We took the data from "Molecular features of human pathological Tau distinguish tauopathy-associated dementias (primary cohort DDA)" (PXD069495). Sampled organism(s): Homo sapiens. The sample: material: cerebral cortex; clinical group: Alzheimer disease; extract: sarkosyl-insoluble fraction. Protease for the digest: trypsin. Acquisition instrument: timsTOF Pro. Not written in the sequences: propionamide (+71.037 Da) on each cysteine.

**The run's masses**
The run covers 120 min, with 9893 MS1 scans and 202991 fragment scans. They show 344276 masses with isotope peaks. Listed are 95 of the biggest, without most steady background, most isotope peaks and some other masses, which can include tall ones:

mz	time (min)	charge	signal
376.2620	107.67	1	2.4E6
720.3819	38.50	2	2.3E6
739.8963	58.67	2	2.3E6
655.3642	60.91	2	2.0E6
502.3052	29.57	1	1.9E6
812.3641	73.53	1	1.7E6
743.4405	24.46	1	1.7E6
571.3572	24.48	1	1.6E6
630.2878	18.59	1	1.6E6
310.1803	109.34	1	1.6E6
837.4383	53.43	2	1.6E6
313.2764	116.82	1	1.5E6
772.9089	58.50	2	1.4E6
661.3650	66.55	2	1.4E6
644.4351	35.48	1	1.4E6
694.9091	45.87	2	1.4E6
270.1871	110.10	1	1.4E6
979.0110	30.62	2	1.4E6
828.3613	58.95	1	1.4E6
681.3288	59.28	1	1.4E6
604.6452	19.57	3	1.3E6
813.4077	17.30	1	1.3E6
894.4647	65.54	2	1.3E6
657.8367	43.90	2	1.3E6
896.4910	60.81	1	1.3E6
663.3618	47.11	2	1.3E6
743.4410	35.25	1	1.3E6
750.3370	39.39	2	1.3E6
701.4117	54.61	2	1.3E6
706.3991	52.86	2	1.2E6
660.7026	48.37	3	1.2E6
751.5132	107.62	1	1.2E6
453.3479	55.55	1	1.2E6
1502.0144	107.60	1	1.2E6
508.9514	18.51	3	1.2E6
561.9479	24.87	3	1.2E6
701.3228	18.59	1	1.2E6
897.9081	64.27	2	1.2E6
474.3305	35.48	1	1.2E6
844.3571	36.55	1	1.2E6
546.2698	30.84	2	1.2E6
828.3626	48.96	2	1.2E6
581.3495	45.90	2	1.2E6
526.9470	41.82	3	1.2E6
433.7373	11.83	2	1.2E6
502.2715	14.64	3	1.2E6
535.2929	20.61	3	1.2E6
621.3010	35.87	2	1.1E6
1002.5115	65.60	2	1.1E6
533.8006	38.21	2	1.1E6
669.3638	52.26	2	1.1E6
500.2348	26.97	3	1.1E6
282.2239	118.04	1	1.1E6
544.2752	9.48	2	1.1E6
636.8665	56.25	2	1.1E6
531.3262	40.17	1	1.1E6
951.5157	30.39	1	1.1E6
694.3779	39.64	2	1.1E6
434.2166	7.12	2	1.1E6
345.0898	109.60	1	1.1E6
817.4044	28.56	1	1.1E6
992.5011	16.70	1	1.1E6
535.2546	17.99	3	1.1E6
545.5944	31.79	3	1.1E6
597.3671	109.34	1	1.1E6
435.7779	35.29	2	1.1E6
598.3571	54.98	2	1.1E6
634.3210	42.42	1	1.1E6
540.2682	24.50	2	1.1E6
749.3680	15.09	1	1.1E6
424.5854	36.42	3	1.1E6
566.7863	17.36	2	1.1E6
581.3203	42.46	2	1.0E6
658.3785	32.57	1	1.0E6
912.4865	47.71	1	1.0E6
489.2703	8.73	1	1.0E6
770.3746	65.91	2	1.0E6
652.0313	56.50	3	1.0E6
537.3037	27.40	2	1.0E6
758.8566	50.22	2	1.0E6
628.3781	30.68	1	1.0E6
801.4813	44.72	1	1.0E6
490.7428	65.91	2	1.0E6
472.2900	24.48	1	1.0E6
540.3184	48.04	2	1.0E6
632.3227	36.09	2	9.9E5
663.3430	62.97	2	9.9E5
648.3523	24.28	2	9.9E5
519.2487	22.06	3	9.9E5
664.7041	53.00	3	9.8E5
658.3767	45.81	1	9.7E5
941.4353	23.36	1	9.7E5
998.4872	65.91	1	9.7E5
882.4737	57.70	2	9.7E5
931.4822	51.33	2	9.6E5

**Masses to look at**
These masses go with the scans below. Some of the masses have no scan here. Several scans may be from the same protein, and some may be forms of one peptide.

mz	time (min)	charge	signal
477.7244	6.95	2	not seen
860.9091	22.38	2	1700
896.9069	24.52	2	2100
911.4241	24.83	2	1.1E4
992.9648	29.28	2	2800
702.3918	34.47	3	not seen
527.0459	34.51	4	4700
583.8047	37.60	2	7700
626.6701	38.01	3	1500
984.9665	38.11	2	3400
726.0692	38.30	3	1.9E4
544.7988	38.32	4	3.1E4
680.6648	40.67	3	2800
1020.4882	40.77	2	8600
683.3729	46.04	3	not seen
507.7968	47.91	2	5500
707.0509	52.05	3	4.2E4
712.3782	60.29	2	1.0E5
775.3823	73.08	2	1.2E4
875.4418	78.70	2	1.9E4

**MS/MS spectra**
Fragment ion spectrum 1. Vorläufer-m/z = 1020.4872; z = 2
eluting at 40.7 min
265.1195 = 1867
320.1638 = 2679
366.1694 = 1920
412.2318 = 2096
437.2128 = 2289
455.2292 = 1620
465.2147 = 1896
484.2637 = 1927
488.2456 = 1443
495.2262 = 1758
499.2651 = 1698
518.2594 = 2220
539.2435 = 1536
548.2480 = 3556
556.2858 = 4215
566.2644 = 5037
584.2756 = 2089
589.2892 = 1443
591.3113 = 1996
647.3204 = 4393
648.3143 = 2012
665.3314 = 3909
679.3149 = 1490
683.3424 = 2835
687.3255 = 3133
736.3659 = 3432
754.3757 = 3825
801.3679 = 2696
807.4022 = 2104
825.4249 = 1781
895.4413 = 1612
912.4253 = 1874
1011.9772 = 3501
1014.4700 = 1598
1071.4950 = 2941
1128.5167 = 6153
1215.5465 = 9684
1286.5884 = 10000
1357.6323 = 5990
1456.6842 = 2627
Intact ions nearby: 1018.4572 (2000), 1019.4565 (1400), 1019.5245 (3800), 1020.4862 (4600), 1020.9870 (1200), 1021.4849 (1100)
Peaks accounted for: [(412.2318, "y3"), (499.2651, "y4"), (556.2858, "y5"), (687.3255, "y6"), (801.3679, "y7"), (1014.4700, "y10"), (1071.4950, "y11"), (1128.5167, "y12"), (1215.5465, "y13"), (1286.5884, "y14"), (1357.6323, "y15"), (679.3149, "y15++"), (1456.6842, "y16"), (320.1638, "b3"), (584.2756, "b5"), (683.3424, "b6"), (754.3757, "b7"), (825.4249, "b8"), (465.2147, "b4-H2O"), (566.2644, "b5-H2O"), (665.3314, "b6-H2O"), (736.3659, "b7-H2O"), (807.4022, "b8-H2O"), (1011.9772, "prec-NH3++"), (265.1195, "internal TY"), (366.1694, "internal TYT")]
Putative IDs:
1. AFTYTVAASGGGGVNMGSHQK (0.99)
From: Gamma-adducin (ADD3, Q9UEY8)

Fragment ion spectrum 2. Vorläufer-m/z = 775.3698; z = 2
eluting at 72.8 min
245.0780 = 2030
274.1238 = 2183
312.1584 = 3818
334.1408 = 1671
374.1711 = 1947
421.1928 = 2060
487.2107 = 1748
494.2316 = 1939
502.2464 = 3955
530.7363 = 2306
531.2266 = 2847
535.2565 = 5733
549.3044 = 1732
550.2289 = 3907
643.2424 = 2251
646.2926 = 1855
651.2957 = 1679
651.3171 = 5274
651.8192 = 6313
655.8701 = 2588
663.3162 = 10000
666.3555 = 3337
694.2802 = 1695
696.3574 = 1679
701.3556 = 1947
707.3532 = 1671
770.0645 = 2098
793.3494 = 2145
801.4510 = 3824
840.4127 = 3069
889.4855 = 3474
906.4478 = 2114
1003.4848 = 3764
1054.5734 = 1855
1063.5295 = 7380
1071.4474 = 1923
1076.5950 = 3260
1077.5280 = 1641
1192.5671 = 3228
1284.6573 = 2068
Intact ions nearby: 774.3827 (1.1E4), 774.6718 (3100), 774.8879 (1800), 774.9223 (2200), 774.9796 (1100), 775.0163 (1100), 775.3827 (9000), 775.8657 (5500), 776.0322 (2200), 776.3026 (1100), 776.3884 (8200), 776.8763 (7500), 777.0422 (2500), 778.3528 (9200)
Peaks accounted for: [(535.2565, "y4"), (663.3162, "y5"), (889.4855, "y7"), (1063.5295, "y8"), (1192.5671, "y9"), (245.0780, "b2"), (487.2107, "b4"), (646.2926, "y5-NH3"), (643.2424, "b5-H2O")]
Putative IDs:
1. EDLECLIQEQMK (0.99)
From: Gamma-adducin (ADD3, Q9UEY8)

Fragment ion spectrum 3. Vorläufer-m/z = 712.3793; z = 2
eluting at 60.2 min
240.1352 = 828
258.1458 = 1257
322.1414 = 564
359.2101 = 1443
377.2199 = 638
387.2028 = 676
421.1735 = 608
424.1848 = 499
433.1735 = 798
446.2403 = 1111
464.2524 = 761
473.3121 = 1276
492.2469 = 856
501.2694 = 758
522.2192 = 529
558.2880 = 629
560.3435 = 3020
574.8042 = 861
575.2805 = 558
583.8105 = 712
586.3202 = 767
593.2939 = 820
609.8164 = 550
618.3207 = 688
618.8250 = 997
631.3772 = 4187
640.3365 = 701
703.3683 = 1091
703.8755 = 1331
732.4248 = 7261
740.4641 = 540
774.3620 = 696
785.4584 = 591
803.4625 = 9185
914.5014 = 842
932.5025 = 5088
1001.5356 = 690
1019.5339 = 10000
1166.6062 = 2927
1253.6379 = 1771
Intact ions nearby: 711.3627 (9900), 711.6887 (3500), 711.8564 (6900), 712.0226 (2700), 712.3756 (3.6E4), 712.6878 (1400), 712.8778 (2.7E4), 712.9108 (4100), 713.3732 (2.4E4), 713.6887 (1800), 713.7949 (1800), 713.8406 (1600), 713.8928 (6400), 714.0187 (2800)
Peaks accounted for: [(473.3121, "y4"), (560.3435, "y5"), (631.3772, "y6"), (732.4248, "y7"), (803.4625, "y8"), (932.5025, "y9"), (1019.5339, "y10"), (1166.6062, "y11"), (583.8105, "y11++"), (1253.6379, "y12"), (258.1458, "b3"), (492.2469, "b5"), (785.4584, "y8-H2O"), (914.5014, "y9-H2O"), (1001.5356, "y10-H2O"), (501.2694, "y10-H2O++"), (574.8042, "y11-H2O++"), (618.3207, "y12-H2O++"), (240.1352, "b3-H2O"), (387.2028, "b4-H2O"), (464.2524, "a5"), (703.3683, "prec-H2O++"), (322.1414, "internal SFS"), (618.8250, "y12-H2O++ isotope"), (703.8755, "prec-H2O++ isotope")]
Putative IDs:
1. GLSFSEATASNLVK (0.99)
From: Gamma-adducin (ADD3, Q9UEY8)

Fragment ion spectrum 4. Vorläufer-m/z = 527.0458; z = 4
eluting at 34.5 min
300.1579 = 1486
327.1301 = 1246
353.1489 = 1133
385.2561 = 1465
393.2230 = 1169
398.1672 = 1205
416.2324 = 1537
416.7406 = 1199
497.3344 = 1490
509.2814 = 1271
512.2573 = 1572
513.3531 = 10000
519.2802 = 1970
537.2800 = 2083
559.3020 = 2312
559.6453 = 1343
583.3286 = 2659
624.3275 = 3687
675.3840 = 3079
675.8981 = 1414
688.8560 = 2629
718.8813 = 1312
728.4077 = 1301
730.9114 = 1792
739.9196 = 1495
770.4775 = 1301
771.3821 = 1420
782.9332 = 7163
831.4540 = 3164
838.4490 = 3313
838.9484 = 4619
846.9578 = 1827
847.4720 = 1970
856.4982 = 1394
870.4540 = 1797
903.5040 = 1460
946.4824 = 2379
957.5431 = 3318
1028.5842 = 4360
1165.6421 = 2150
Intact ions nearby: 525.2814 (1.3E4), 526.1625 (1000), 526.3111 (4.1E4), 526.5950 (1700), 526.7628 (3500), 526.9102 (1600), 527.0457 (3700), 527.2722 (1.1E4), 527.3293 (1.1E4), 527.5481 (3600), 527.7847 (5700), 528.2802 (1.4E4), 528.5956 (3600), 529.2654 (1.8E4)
Peaks accounted for: [(513.3531, "y4"), (856.4982, "y7"), (957.5431, "y8"), (1028.5842, "y9"), (1165.6421, "y10"), (583.3286, "y10++"), (675.3840, "y12++"), (782.9332, "y14++"), (846.9578, "y15++"), (903.5040, "y16++"), (300.1579, "b3"), (730.9114, "y13-NH3++"), (838.4490, "y15-NH3++"), (393.2230, "internal ALHA"), (838.9484, "y15-NH3++ isotope")]
Putative IDs:
1. VEALQSQALHATSQQPLRK (0.99)
From: Septin-8 (SEPTIN8, Q92599)

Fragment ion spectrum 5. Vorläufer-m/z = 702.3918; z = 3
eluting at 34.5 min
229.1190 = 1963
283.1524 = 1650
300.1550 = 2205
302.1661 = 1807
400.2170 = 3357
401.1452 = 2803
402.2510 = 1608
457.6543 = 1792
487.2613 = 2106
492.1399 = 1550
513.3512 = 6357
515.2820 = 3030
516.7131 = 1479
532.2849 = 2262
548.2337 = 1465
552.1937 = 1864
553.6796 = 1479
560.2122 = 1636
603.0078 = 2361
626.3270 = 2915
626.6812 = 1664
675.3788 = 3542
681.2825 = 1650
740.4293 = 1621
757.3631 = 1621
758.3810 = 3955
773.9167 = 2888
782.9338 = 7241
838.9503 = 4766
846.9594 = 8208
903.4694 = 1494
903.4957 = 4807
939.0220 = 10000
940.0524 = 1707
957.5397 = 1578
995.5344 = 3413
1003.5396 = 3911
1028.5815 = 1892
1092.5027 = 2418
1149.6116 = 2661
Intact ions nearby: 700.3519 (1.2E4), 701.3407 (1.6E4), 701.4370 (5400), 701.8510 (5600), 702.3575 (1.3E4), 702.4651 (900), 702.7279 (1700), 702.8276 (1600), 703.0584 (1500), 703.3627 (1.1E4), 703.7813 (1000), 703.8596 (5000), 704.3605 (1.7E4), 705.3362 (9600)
The same neutral mass as scan 4, in a different charge state and at about the same time. Shared peaks include scan 4's b3, y4, y8, y9, y12++, y14++, y15++ and y16++.
Peaks accounted for: [(513.3512, "y4"), (957.5397, "y8"), (1028.5815, "y9"), (675.3788, "y12++"), (782.9338, "y14++"), (846.9594, "y15++"), (903.4957, "y16++"), (939.0220, "y17++"), (1003.5396, "y18++"), (229.1190, "b2"), (300.1550, "b3"), (773.9167, "y14-H2O++"), (400.2170, "internal ALQS")]
Putative IDs:
1. VEALQSQALHATSQQPLRK (0.99)
From: Septin-8 (SEPTIN8, Q92599)

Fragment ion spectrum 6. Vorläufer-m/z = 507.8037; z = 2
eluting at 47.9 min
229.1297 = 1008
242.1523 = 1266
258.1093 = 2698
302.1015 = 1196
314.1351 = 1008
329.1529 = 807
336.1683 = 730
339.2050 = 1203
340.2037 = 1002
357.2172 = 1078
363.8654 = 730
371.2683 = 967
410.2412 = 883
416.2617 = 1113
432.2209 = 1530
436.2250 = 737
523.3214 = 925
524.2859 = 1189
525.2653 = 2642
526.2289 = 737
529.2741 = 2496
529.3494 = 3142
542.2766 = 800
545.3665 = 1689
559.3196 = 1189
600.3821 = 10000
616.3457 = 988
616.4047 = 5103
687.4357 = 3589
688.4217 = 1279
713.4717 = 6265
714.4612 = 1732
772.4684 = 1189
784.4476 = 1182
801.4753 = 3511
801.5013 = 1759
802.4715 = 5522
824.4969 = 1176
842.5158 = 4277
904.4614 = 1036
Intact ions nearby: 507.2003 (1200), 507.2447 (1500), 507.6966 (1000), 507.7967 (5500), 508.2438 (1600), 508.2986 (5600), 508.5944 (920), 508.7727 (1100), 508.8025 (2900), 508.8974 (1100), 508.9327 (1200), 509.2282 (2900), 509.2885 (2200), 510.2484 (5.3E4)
Peaks accounted for: [(416.2617, "y3"), (529.3494, "y4"), (600.3821, "y5"), (713.4717, "y6"), (842.5158, "y7"), (824.4969, "y7-H2O")]
Putative IDs:
1. ATELALLQR (0.99)
From: Rho guanine nucleotide exchange factor 2 (ARHGEF2, Q92974)

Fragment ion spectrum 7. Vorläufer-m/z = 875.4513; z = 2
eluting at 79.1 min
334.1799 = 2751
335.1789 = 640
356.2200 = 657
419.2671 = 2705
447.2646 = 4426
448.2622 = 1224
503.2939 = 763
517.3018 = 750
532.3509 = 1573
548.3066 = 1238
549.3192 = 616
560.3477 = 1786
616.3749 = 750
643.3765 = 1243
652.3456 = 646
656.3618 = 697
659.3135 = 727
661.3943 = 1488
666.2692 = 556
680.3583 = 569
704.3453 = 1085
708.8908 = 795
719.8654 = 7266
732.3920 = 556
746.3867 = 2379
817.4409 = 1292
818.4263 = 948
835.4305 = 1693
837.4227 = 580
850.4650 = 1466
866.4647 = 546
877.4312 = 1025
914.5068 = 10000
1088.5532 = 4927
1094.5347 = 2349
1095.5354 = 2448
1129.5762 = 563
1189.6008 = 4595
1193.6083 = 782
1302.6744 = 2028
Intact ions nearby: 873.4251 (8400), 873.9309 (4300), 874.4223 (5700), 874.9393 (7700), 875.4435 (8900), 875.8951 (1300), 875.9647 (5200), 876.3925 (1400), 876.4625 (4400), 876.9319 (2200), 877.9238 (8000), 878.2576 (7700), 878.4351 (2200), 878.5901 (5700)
Peaks accounted for: [(517.3018, "y4"), (680.3583, "y5"), (850.4650, "y7"), (1094.5347, "y9"), (1193.6083, "y10"), (356.2200, "b3"), (656.3618, "b6"), (1095.5354, "y9 isotope")]
Putative IDs:
1. ELLSNVDEGIYQLEK (0.90)
From: Rho guanine nucleotide exchange factor 2 (ARHGEF2, Q92974)
Likely interfering peptide: LGYILTCPSNLGTGLR, charge 2, m/z 874.98; its peaks: y5 503.2939, b5 560.3477, y6 616.3749, b6 661.3943, y9 914.5068, y10 1088.5532, y11 1189.6008

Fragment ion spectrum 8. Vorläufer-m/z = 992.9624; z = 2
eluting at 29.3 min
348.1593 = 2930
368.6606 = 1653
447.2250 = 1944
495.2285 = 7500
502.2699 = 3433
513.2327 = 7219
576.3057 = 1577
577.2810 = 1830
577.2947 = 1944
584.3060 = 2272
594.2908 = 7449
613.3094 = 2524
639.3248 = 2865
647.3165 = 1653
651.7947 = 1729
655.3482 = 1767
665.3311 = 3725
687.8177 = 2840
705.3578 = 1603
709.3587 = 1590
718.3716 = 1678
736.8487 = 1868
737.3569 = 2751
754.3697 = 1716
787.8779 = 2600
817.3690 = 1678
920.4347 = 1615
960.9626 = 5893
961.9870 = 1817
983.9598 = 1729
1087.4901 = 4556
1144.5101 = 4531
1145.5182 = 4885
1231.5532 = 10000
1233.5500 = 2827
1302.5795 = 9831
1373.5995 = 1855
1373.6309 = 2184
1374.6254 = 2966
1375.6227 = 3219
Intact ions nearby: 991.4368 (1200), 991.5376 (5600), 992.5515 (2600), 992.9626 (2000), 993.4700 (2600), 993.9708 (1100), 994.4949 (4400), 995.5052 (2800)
Compared with scan 1, this peptide measures about 55.05 Da lighter. Moved by the same mass, divided by the ion's charge: that scan's y14 to 1231.5532 (y13 here), y15 to 1302.5795 (y14 here), y15++ to 651.7947 (y14++ here).
Peaks accounted for: [(817.3690, "y7"), (1087.4901, "y11"), (1144.5101, "y12"), (1231.5532, "y13"), (1302.5795, "y14"), (651.7947, "y14++"), (1373.6309, "y15"), (736.8487, "y16++"), (513.2327, "b4"), (754.3697, "b7"), (495.2285, "b4-H2O"), (594.2908, "b5-H2O"), (665.3311, "b6-H2O"), (960.9626, "prec-CH4SO++"), (983.9598, "prec-H2O++"), (737.3569, "y16++ isotope"), (1145.5182, "y12 isotope"), (1374.6254, "y15 isotope"), (1375.6227, "y15 2nd isotope")]
Putative IDs:
1. FTYTVAASGGGGVNM(+15.99)GSHQK (0.85)
From: Gamma-adducin (ADD3, Q9UEY8)

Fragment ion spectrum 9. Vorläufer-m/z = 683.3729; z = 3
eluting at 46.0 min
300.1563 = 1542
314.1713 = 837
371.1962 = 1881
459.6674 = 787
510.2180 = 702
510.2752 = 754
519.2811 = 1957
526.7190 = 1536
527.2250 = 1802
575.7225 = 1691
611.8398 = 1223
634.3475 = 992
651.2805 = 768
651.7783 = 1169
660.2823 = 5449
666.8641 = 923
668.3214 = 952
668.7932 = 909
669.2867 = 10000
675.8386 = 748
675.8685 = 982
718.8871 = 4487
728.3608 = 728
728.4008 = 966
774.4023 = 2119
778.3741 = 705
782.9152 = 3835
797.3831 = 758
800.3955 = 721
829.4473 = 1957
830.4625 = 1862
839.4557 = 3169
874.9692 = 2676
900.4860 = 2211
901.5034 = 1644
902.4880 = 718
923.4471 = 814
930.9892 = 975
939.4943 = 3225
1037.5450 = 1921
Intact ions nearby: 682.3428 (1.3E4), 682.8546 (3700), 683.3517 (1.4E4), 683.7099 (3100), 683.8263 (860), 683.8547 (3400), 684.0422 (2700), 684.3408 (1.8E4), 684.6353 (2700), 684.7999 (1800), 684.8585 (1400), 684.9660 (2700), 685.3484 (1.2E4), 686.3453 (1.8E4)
Peaks accounted for: [(728.4008, "y6"), (829.4473, "y7"), (900.4860, "y8"), (1037.5450, "y9"), (519.2811, "y9++"), (718.8871, "y13++"), (782.9152, "y14++"), (839.4557, "y15++"), (874.9692, "y16++"), (939.4943, "y17++"), (300.1563, "b3"), (371.1962, "b4"), (510.2752, "y9-H2O++"), (666.8641, "y12-NH3++"), (774.4023, "y14-NH3++"), (830.4625, "y15-H2O++"), (930.9892, "y17-NH3++"), (314.1713, "internal EAL")]
Putative IDs:
1. AVEALQSQALHATSQQPLR (0.99)
From: Septin-8 (SEPTIN8, Q92599)

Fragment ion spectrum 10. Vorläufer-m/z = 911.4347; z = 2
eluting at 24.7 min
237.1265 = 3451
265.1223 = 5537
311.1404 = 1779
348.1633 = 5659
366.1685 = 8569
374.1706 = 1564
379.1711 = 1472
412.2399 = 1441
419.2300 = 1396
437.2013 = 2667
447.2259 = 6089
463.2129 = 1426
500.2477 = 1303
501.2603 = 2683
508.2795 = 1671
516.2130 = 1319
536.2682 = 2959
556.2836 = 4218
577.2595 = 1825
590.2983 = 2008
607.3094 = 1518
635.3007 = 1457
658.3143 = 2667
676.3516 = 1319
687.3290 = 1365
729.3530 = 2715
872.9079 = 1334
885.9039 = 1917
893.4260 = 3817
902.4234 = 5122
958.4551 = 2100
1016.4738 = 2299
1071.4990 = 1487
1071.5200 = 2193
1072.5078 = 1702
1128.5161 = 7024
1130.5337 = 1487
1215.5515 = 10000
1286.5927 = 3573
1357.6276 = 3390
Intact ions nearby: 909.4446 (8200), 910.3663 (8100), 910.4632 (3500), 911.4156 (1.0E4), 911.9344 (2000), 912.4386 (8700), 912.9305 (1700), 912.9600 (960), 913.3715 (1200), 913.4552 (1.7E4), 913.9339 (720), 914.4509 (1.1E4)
Compared with scan 1, this peptide measures about 218.11 Da lighter. The peaks in common include scan 1's y5, y6, y11, y12, y13, y14 and y15. Moved by the same mass: that scan's b5 to 366.1685 (b3 here), b7 to 536.2682 (b5 here), b8 to 607.3094 (b6 here).
Peaks accounted for: [(556.2836, "y5"), (687.3290, "y6"), (1071.4990, "y11"), (1128.5161, "y12"), (1215.5515, "y13"), (1286.5927, "y14"), (1357.6276, "y15"), (265.1223, "b2"), (366.1685, "b3"), (536.2682, "b5"), (607.3094, "b6"), (447.2259, "b4-H2O"), (237.1265, "a2"), (508.2795, "a5"), (902.4234, "prec-H2O++"), (1072.5078, "y11 isotope")]
Putative IDs:
1. TYTVAASGGGGVNMGSHQK (0.99)
From: Gamma-adducin (ADD3, Q9UEY8)

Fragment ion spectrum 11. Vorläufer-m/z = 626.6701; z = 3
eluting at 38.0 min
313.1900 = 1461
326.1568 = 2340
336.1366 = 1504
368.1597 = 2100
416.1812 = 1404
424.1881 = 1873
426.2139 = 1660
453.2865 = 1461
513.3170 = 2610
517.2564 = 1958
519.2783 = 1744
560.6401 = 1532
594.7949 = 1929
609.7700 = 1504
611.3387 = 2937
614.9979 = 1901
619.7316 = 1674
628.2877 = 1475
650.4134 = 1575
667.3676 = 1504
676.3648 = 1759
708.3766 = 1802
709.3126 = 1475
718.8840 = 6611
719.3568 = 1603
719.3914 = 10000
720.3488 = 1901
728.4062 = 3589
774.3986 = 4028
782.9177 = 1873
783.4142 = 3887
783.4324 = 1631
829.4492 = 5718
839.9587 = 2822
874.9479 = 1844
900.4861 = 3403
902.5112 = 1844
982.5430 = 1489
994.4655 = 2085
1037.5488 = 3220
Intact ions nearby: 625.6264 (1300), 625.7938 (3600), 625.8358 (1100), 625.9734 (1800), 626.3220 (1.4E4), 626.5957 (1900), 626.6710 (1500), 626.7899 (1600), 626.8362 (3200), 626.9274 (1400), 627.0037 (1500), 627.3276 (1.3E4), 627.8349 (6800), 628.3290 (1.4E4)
Relative to scan 9, this peptide measures about 170.11 Da lighter. The peaks in common include that scan's y6, y7, y8, y9, y9++, y13++ and y14++.
Peaks accounted for: [(513.3170, "y4"), (728.4062, "y6"), (829.4492, "y7"), (900.4861, "y8"), (1037.5488, "y9"), (519.2783, "y9++"), (611.3387, "y11++"), (718.8840, "y13++"), (782.9177, "y14++"), (774.3986, "y14-NH3++"), (719.3914, "y13++ isotope")]
Putative IDs:
1. EALQSQALHATSQQPLR (0.99)
From: Septin-8 (SEPTIN8, Q92599)

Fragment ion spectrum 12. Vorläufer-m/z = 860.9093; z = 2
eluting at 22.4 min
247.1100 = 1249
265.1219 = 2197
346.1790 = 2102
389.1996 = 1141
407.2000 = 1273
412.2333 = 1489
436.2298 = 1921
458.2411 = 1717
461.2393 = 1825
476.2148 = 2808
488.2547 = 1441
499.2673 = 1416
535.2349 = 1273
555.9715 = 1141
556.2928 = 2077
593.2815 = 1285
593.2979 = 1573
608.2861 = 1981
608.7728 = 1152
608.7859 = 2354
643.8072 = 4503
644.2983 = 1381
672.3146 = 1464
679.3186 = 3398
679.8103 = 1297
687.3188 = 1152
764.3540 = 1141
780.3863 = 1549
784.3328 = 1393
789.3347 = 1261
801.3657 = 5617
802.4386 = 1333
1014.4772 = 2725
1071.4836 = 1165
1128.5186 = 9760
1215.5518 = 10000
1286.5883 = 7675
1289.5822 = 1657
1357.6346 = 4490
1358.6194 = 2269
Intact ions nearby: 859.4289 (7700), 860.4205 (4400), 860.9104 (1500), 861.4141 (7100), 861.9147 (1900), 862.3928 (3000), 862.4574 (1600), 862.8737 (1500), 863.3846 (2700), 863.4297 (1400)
Relative to scan 10, this peptide measures about 101.05 Da lighter. Recurring here: that scan's y5, y6, y11, y12, y13, y14 and y15. Moved by the same mass: scan 10's b3 to 265.1219 (b2 here).
Peaks accounted for: [(412.2333, "y3"), (499.2673, "y4"), (556.2928, "y5"), (687.3188, "y6"), (801.3657, "y7"), (1014.4772, "y10"), (1071.4836, "y11"), (1128.5186, "y12"), (1215.5518, "y13"), (608.2861, "y13++"), (1286.5883, "y14"), (643.8072, "y14++"), (1357.6346, "y15"), (679.3186, "y15++"), (265.1219, "b2"), (593.2979, "b6"), (764.3540, "b9"), (784.3328, "y7-NH3"), (247.1100, "b2-H2O"), (346.1790, "b3-H2O"), (488.2547, "b5-H2O"), (608.7859, "y13++ isotope")]
Putative IDs:
1. YTVAASGGGGVNMGSHQK (0.99)
From: Gamma-adducin (ADD3, Q9UEY8)

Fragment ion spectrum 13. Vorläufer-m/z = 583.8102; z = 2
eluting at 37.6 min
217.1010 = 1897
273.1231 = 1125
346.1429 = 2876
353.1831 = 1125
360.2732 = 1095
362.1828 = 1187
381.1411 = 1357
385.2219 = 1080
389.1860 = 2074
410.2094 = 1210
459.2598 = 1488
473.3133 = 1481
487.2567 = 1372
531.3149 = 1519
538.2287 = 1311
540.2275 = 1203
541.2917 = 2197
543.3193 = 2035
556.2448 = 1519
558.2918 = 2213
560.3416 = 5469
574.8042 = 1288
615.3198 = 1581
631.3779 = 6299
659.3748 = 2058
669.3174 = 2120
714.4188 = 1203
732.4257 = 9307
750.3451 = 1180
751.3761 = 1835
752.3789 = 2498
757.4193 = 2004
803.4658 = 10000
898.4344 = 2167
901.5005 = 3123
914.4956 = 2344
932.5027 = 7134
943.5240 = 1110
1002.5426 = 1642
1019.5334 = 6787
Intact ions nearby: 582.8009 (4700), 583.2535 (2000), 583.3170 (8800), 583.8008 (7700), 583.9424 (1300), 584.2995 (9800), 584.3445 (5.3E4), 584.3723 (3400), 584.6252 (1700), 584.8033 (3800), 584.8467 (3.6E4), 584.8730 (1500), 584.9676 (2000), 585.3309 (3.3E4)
Compared with scan 3, the neutral mass is about 257.14 Da lighter. Recurring here: that scan's y4, y5, y6, y7, y8, y9 and y10.
Peaks accounted for: [(473.3133, "y4"), (560.3416, "y5"), (631.3779, "y6"), (732.4257, "y7"), (803.4658, "y8"), (932.5027, "y9"), (1019.5334, "y10"), (543.3193, "y5-NH3"), (714.4188, "y7-H2O"), (914.4956, "y9-H2O"), (217.1010, "b2-H2O"), (346.1429, "b3-H2O"), (574.8042, "prec-H2O++")]
Putative IDs:
1. FSEATASNLVK (0.99)
From: Gamma-adducin (ADD3, Q9UEY8)

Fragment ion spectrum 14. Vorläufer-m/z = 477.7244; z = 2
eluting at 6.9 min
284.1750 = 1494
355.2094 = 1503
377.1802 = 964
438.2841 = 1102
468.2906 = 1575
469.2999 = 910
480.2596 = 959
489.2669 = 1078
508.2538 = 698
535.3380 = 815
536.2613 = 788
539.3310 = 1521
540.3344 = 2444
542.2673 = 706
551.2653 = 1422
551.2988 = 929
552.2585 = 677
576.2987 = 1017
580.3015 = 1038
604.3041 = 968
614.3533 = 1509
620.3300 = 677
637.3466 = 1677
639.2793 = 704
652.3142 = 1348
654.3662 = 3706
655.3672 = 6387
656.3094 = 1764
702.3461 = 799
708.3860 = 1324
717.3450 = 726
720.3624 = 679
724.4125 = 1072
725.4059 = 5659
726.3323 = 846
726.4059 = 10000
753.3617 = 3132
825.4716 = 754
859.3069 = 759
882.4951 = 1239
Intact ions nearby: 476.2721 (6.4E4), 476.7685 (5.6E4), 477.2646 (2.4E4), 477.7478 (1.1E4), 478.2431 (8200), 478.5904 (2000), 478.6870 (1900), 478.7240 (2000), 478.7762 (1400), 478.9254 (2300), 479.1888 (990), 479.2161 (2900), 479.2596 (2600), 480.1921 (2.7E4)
Peaks accounted for: [(542.2673, "y4"), (656.3094, "y5"), (753.3617, "y6"), (377.1802, "y6++"), (639.2793, "y5-NH3")]
Putative IDs:
1. NSPNTYMK (0.75)
From: Gamma-adducin (ADD3, Q9UEY8), if the peptide is right

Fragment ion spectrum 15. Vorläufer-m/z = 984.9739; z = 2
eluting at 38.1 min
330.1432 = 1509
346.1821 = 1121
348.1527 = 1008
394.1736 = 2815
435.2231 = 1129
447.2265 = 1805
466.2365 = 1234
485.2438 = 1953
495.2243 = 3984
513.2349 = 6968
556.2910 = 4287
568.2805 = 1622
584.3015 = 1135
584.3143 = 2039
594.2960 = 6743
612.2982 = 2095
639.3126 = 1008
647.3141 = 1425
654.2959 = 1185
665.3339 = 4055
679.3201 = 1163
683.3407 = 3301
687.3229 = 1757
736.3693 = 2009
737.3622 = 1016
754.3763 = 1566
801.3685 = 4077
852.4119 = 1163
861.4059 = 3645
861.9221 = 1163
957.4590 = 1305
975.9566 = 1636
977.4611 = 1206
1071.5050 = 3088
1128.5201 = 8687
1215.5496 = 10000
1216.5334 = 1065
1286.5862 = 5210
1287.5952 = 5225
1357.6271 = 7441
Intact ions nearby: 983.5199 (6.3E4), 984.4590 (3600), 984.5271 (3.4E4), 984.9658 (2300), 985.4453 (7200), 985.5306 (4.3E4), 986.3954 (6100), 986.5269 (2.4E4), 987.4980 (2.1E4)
Against scan 8, this peptide measures about 15.98 Da lighter. Recurring here: that scan's b4 and b7. Moved by the same mass: that scan's y11 to 1071.5050, y12 to 1128.5201, y13 to 1215.5496, y14 to 1286.5862, y15 to 1357.6271.
Peaks accounted for: [(556.2910, "y5"), (687.3229, "y6"), (801.3685, "y7"), (957.4590, "y9"), (1071.5050, "y11"), (1128.5201, "y12"), (1215.5496, "y13"), (1286.5862, "y14"), (1357.6271, "y15"), (679.3201, "y15++"), (513.2349, "b4"), (612.2982, "b5"), (683.3407, "b6"), (754.3763, "b7"), (394.1736, "b3-H2O"), (495.2243, "b4-H2O"), (594.2960, "b5-H2O"), (665.3339, "b6-H2O"), (736.3693, "b7-H2O"), (975.9566, "prec-H2O++"), (435.2231, "internal YTVA"), (1287.5952, "y14 isotope")]
Putative IDs:
1. FTYTVAASGGGGVNMGSHQK (0.99)
From: Gamma-adducin (ADD3, Q9UEY8)

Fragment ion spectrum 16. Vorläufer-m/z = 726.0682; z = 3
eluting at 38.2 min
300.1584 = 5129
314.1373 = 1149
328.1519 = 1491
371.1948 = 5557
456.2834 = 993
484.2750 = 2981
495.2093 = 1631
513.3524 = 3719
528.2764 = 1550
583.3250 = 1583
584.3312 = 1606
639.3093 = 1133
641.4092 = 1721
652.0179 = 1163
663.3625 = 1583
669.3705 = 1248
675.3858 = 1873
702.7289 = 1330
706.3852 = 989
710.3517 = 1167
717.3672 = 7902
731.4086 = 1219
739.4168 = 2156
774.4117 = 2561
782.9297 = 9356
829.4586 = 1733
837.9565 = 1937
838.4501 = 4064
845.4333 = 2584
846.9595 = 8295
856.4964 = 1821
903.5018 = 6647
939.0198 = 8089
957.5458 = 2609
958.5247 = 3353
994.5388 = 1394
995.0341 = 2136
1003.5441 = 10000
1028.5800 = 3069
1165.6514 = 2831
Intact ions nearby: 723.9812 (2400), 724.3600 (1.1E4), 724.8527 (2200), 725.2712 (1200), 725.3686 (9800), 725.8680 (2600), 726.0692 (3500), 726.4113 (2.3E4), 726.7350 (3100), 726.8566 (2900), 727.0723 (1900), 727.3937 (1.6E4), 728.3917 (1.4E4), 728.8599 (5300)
Against scan 4, the neutral mass is about 71.03 Da heavier. The peaks in common include that scan's y8, y9, y10, y10++, y12++, y14++, y15++ and y16++. Shifted by that mass: scan 4's b3 to 371.1948 (b4 here).
Peaks accounted for: [(513.3524, "y4"), (641.4092, "y5"), (856.4964, "y7"), (957.5458, "y8"), (1028.5800, "y9"), (1165.6514, "y10"), (583.3250, "y10++"), (675.3858, "y12++"), (739.4168, "y13++"), (782.9297, "y14++"), (846.9595, "y15++"), (903.5018, "y16++"), (939.0198, "y17++"), (1003.5441, "y18++"), (300.1584, "b3"), (371.1948, "b4"), (484.2750, "b5"), (774.4117, "y14-NH3++"), (837.9565, "y15-H2O++"), (838.4501, "y15-NH3++"), (995.0341, "y18-NH3++"), (456.2834, "a5")]
Putative IDs:
1. AVEALQSQALHATSQQPLRK (0.99)
From: Septin-8 (SEPTIN8, Q92599)

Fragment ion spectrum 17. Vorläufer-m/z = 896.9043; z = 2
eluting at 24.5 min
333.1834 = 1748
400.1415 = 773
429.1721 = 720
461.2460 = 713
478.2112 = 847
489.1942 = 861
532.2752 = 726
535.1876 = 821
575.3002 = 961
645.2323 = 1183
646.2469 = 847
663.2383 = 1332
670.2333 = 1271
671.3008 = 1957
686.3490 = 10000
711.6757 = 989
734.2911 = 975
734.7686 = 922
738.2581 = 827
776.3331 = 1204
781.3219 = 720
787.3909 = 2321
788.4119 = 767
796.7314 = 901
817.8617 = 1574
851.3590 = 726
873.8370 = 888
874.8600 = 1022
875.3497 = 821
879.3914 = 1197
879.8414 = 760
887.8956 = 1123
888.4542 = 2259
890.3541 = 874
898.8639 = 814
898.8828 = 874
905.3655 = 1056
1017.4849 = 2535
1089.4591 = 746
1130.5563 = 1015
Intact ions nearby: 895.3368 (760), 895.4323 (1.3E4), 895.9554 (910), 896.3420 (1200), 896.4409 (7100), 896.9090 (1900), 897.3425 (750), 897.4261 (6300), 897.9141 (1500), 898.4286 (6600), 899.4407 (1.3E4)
Peaks accounted for: [(333.1834, "y3"), (532.2752, "y5"), (686.3490, "y7"), (787.3909, "y8"), (888.4542, "y9"), (1017.4849, "y10"), (1130.5563, "y11"), (817.8617, "y15++"), (489.1942, "b5"), (663.2383, "b6"), (776.3331, "b7"), (905.3655, "b8"), (645.2323, "b6-H2O"), (1089.4591, "b10-H2O"), (887.8956, "prec-H2O++")]
Putative IDs:
1. SASQDCIETTPGAQEGK (0.99)
From: Amyloid-beta A4 precursor protein-binding family A member 2 (APBA2, Q99767)

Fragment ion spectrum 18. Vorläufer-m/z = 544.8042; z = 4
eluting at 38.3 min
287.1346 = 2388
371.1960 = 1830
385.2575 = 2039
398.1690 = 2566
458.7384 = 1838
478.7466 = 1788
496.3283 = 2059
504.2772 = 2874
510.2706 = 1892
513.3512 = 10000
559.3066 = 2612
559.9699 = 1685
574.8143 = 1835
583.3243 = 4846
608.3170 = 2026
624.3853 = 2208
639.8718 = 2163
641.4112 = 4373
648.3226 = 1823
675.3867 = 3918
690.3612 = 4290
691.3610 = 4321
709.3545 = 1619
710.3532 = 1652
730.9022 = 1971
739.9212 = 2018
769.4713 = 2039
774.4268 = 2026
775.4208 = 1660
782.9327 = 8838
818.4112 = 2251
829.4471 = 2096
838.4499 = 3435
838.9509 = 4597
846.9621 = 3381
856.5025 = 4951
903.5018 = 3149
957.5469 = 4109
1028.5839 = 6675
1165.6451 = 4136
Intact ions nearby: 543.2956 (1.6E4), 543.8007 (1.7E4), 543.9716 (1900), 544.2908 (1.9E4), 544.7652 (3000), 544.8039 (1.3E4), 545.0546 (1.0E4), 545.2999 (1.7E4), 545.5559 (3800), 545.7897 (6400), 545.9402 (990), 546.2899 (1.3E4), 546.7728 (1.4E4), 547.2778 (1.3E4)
Same neutral mass as scan 16, at another charge and at about the same time. Recurring here: scan 16's y8, y9, y10, y10++, y12++, y14++, y15++ and y16++.
Peaks accounted for: [(513.3512, "y4"), (641.4112, "y5"), (769.4713, "y6"), (856.5025, "y7"), (957.5469, "y8"), (1028.5839, "y9"), (1165.6451, "y10"), (583.3243, "y10++"), (639.8718, "y11++"), (675.3867, "y12++"), (782.9327, "y14++"), (846.9621, "y15++"), (903.5018, "y16++"), (371.1960, "b4"), (574.8143, "b11++"), (496.3283, "y4-NH3"), (624.3853, "y5-NH3"), (730.9022, "y13-NH3++"), (774.4268, "y14-NH3++"), (838.4499, "y15-NH3++"), (287.1346, "internal SQA"), (838.9509, "y15-NH3++ isotope")]
Putative IDs:
1. AVEALQSQALHATSQQPLRK (0.99)
From: Septin-8 (SEPTIN8, Q92599)

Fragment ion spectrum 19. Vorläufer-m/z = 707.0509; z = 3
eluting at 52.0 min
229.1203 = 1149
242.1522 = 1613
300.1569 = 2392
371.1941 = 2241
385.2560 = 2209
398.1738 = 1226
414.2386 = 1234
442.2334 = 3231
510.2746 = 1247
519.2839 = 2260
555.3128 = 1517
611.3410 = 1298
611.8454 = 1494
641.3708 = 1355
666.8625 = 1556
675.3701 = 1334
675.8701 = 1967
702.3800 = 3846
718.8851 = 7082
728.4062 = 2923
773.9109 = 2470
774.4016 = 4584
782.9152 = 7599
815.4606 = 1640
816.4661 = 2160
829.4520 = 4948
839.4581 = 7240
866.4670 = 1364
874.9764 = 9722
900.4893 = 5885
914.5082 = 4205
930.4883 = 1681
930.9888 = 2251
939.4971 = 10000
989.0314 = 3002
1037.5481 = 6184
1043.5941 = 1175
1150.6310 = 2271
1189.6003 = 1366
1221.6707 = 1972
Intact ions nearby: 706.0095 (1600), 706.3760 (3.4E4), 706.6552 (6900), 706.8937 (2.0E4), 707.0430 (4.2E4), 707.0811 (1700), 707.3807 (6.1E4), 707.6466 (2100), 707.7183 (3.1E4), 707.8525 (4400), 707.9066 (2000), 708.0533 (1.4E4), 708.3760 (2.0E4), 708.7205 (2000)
Against scan 9, this peptide measures about 71.03 Da heavier. The peaks in common include scan 9's y8, y9, y9++, y13++, y14++, y15++, y16++ and y17++. Shifted by that mass: scan 9's b3 to 371.1941 (b4 here), b4 to 442.2334 (b5 here).
Peaks accounted for: [(385.2560, "y3"), (641.3708, "y5"), (728.4062, "y6"), (829.4520, "y7"), (900.4893, "y8"), (1037.5481, "y9"), (519.2839, "y9++"), (1150.6310, "y10"), (1221.6707, "y11"), (611.3410, "y11++"), (675.3701, "y12++"), (718.8851, "y13++"), (782.9152, "y14++"), (839.4581, "y15++"), (874.9764, "y16++"), (939.4971, "y17++"), (989.0314, "y18++"), (242.1522, "b3"), (371.1941, "b4"), (442.2334, "b5"), (555.3128, "b6"), (510.2746, "y9-H2O++"), (666.8625, "y12-NH3++"), (773.9109, "y14-H2O++"), (774.4016, "y14-NH3++"), (866.4670, "y16-NH3++"), (930.4883, "y17-H2O++"), (930.9888, "y17-NH3++"), (414.2386, "a5"), (229.1203, "internal VE"), (300.1569, "internal AVE"), (611.8454, "y11++ isotope"), (675.8701, "y12++ isotope")]
Putative IDs:
1. AAVEALQSQALHATSQQPLR (0.99)
From: Septin-8 (SEPTIN8, Q92599)

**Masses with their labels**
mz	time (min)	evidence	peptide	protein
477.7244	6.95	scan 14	NSPNTYMK (uncertain)	ADD3, if the peptide is right
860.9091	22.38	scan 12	YTVAASGGGGVNMGSHQK	ADD3
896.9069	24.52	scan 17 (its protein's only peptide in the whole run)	SASQDCIETTPGAQEGK	APBA2 (rests on one peptide)
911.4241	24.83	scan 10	TYTVAASGGGGVNMGSHQK	ADD3
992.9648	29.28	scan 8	FTYTVAASGGGGVNM(+15.99)GSHQK	ADD3
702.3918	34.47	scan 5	VEALQSQALHATSQQPLRK	SEPTIN8
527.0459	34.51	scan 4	VEALQSQALHATSQQPLRK	SEPTIN8
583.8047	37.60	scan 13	FSEATASNLVK	ADD3
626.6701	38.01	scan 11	EALQSQALHATSQQPLR	SEPTIN8
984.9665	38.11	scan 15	FTYTVAASGGGGVNMGSHQK	ADD3
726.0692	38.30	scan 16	AVEALQSQALHATSQQPLRK	SEPTIN8
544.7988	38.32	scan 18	AVEALQSQALHATSQQPLRK	SEPTIN8
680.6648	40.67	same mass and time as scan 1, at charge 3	AFTYTVAASGGGGVNMGSHQK	ADD3
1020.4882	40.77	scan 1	AFTYTVAASGGGGVNMGSHQK	ADD3
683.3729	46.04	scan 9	AVEALQSQALHATSQQPLR	SEPTIN8
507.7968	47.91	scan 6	ATELALLQR	ARHGEF2
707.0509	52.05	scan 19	AAVEALQSQALHATSQQPLR	SEPTIN8
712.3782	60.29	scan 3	GLSFSEATASNLVK	ADD3
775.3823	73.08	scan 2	EDLECLIQEQMK	ADD3
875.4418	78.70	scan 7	ELLSNVDEGIYQLEK	ARHGEF2

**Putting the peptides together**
- Scans 1, 2, 3, 8, 10, 12, 13 and 15: 7 peptides of Gamma-adducin (ADD3, Q9UEY8). These scans cover residues 69-80, 178-191 and 343-363 of its 706 residues. Scan 14 may belong here too.
- Scans 4, 5, 9, 11, 16, 18 and 19: 5 peptides of Septin-8 (SEPTIN8, Q92599). These scans cover residues 403-423 of its 483 residues.
- Scans 6 and 7: 2 peptides of Rho guanine nucleotide exchange factor 2 (ARHGEF2, Q92974). These scans cover residues 424-438 and 801-809 of its 986 residues.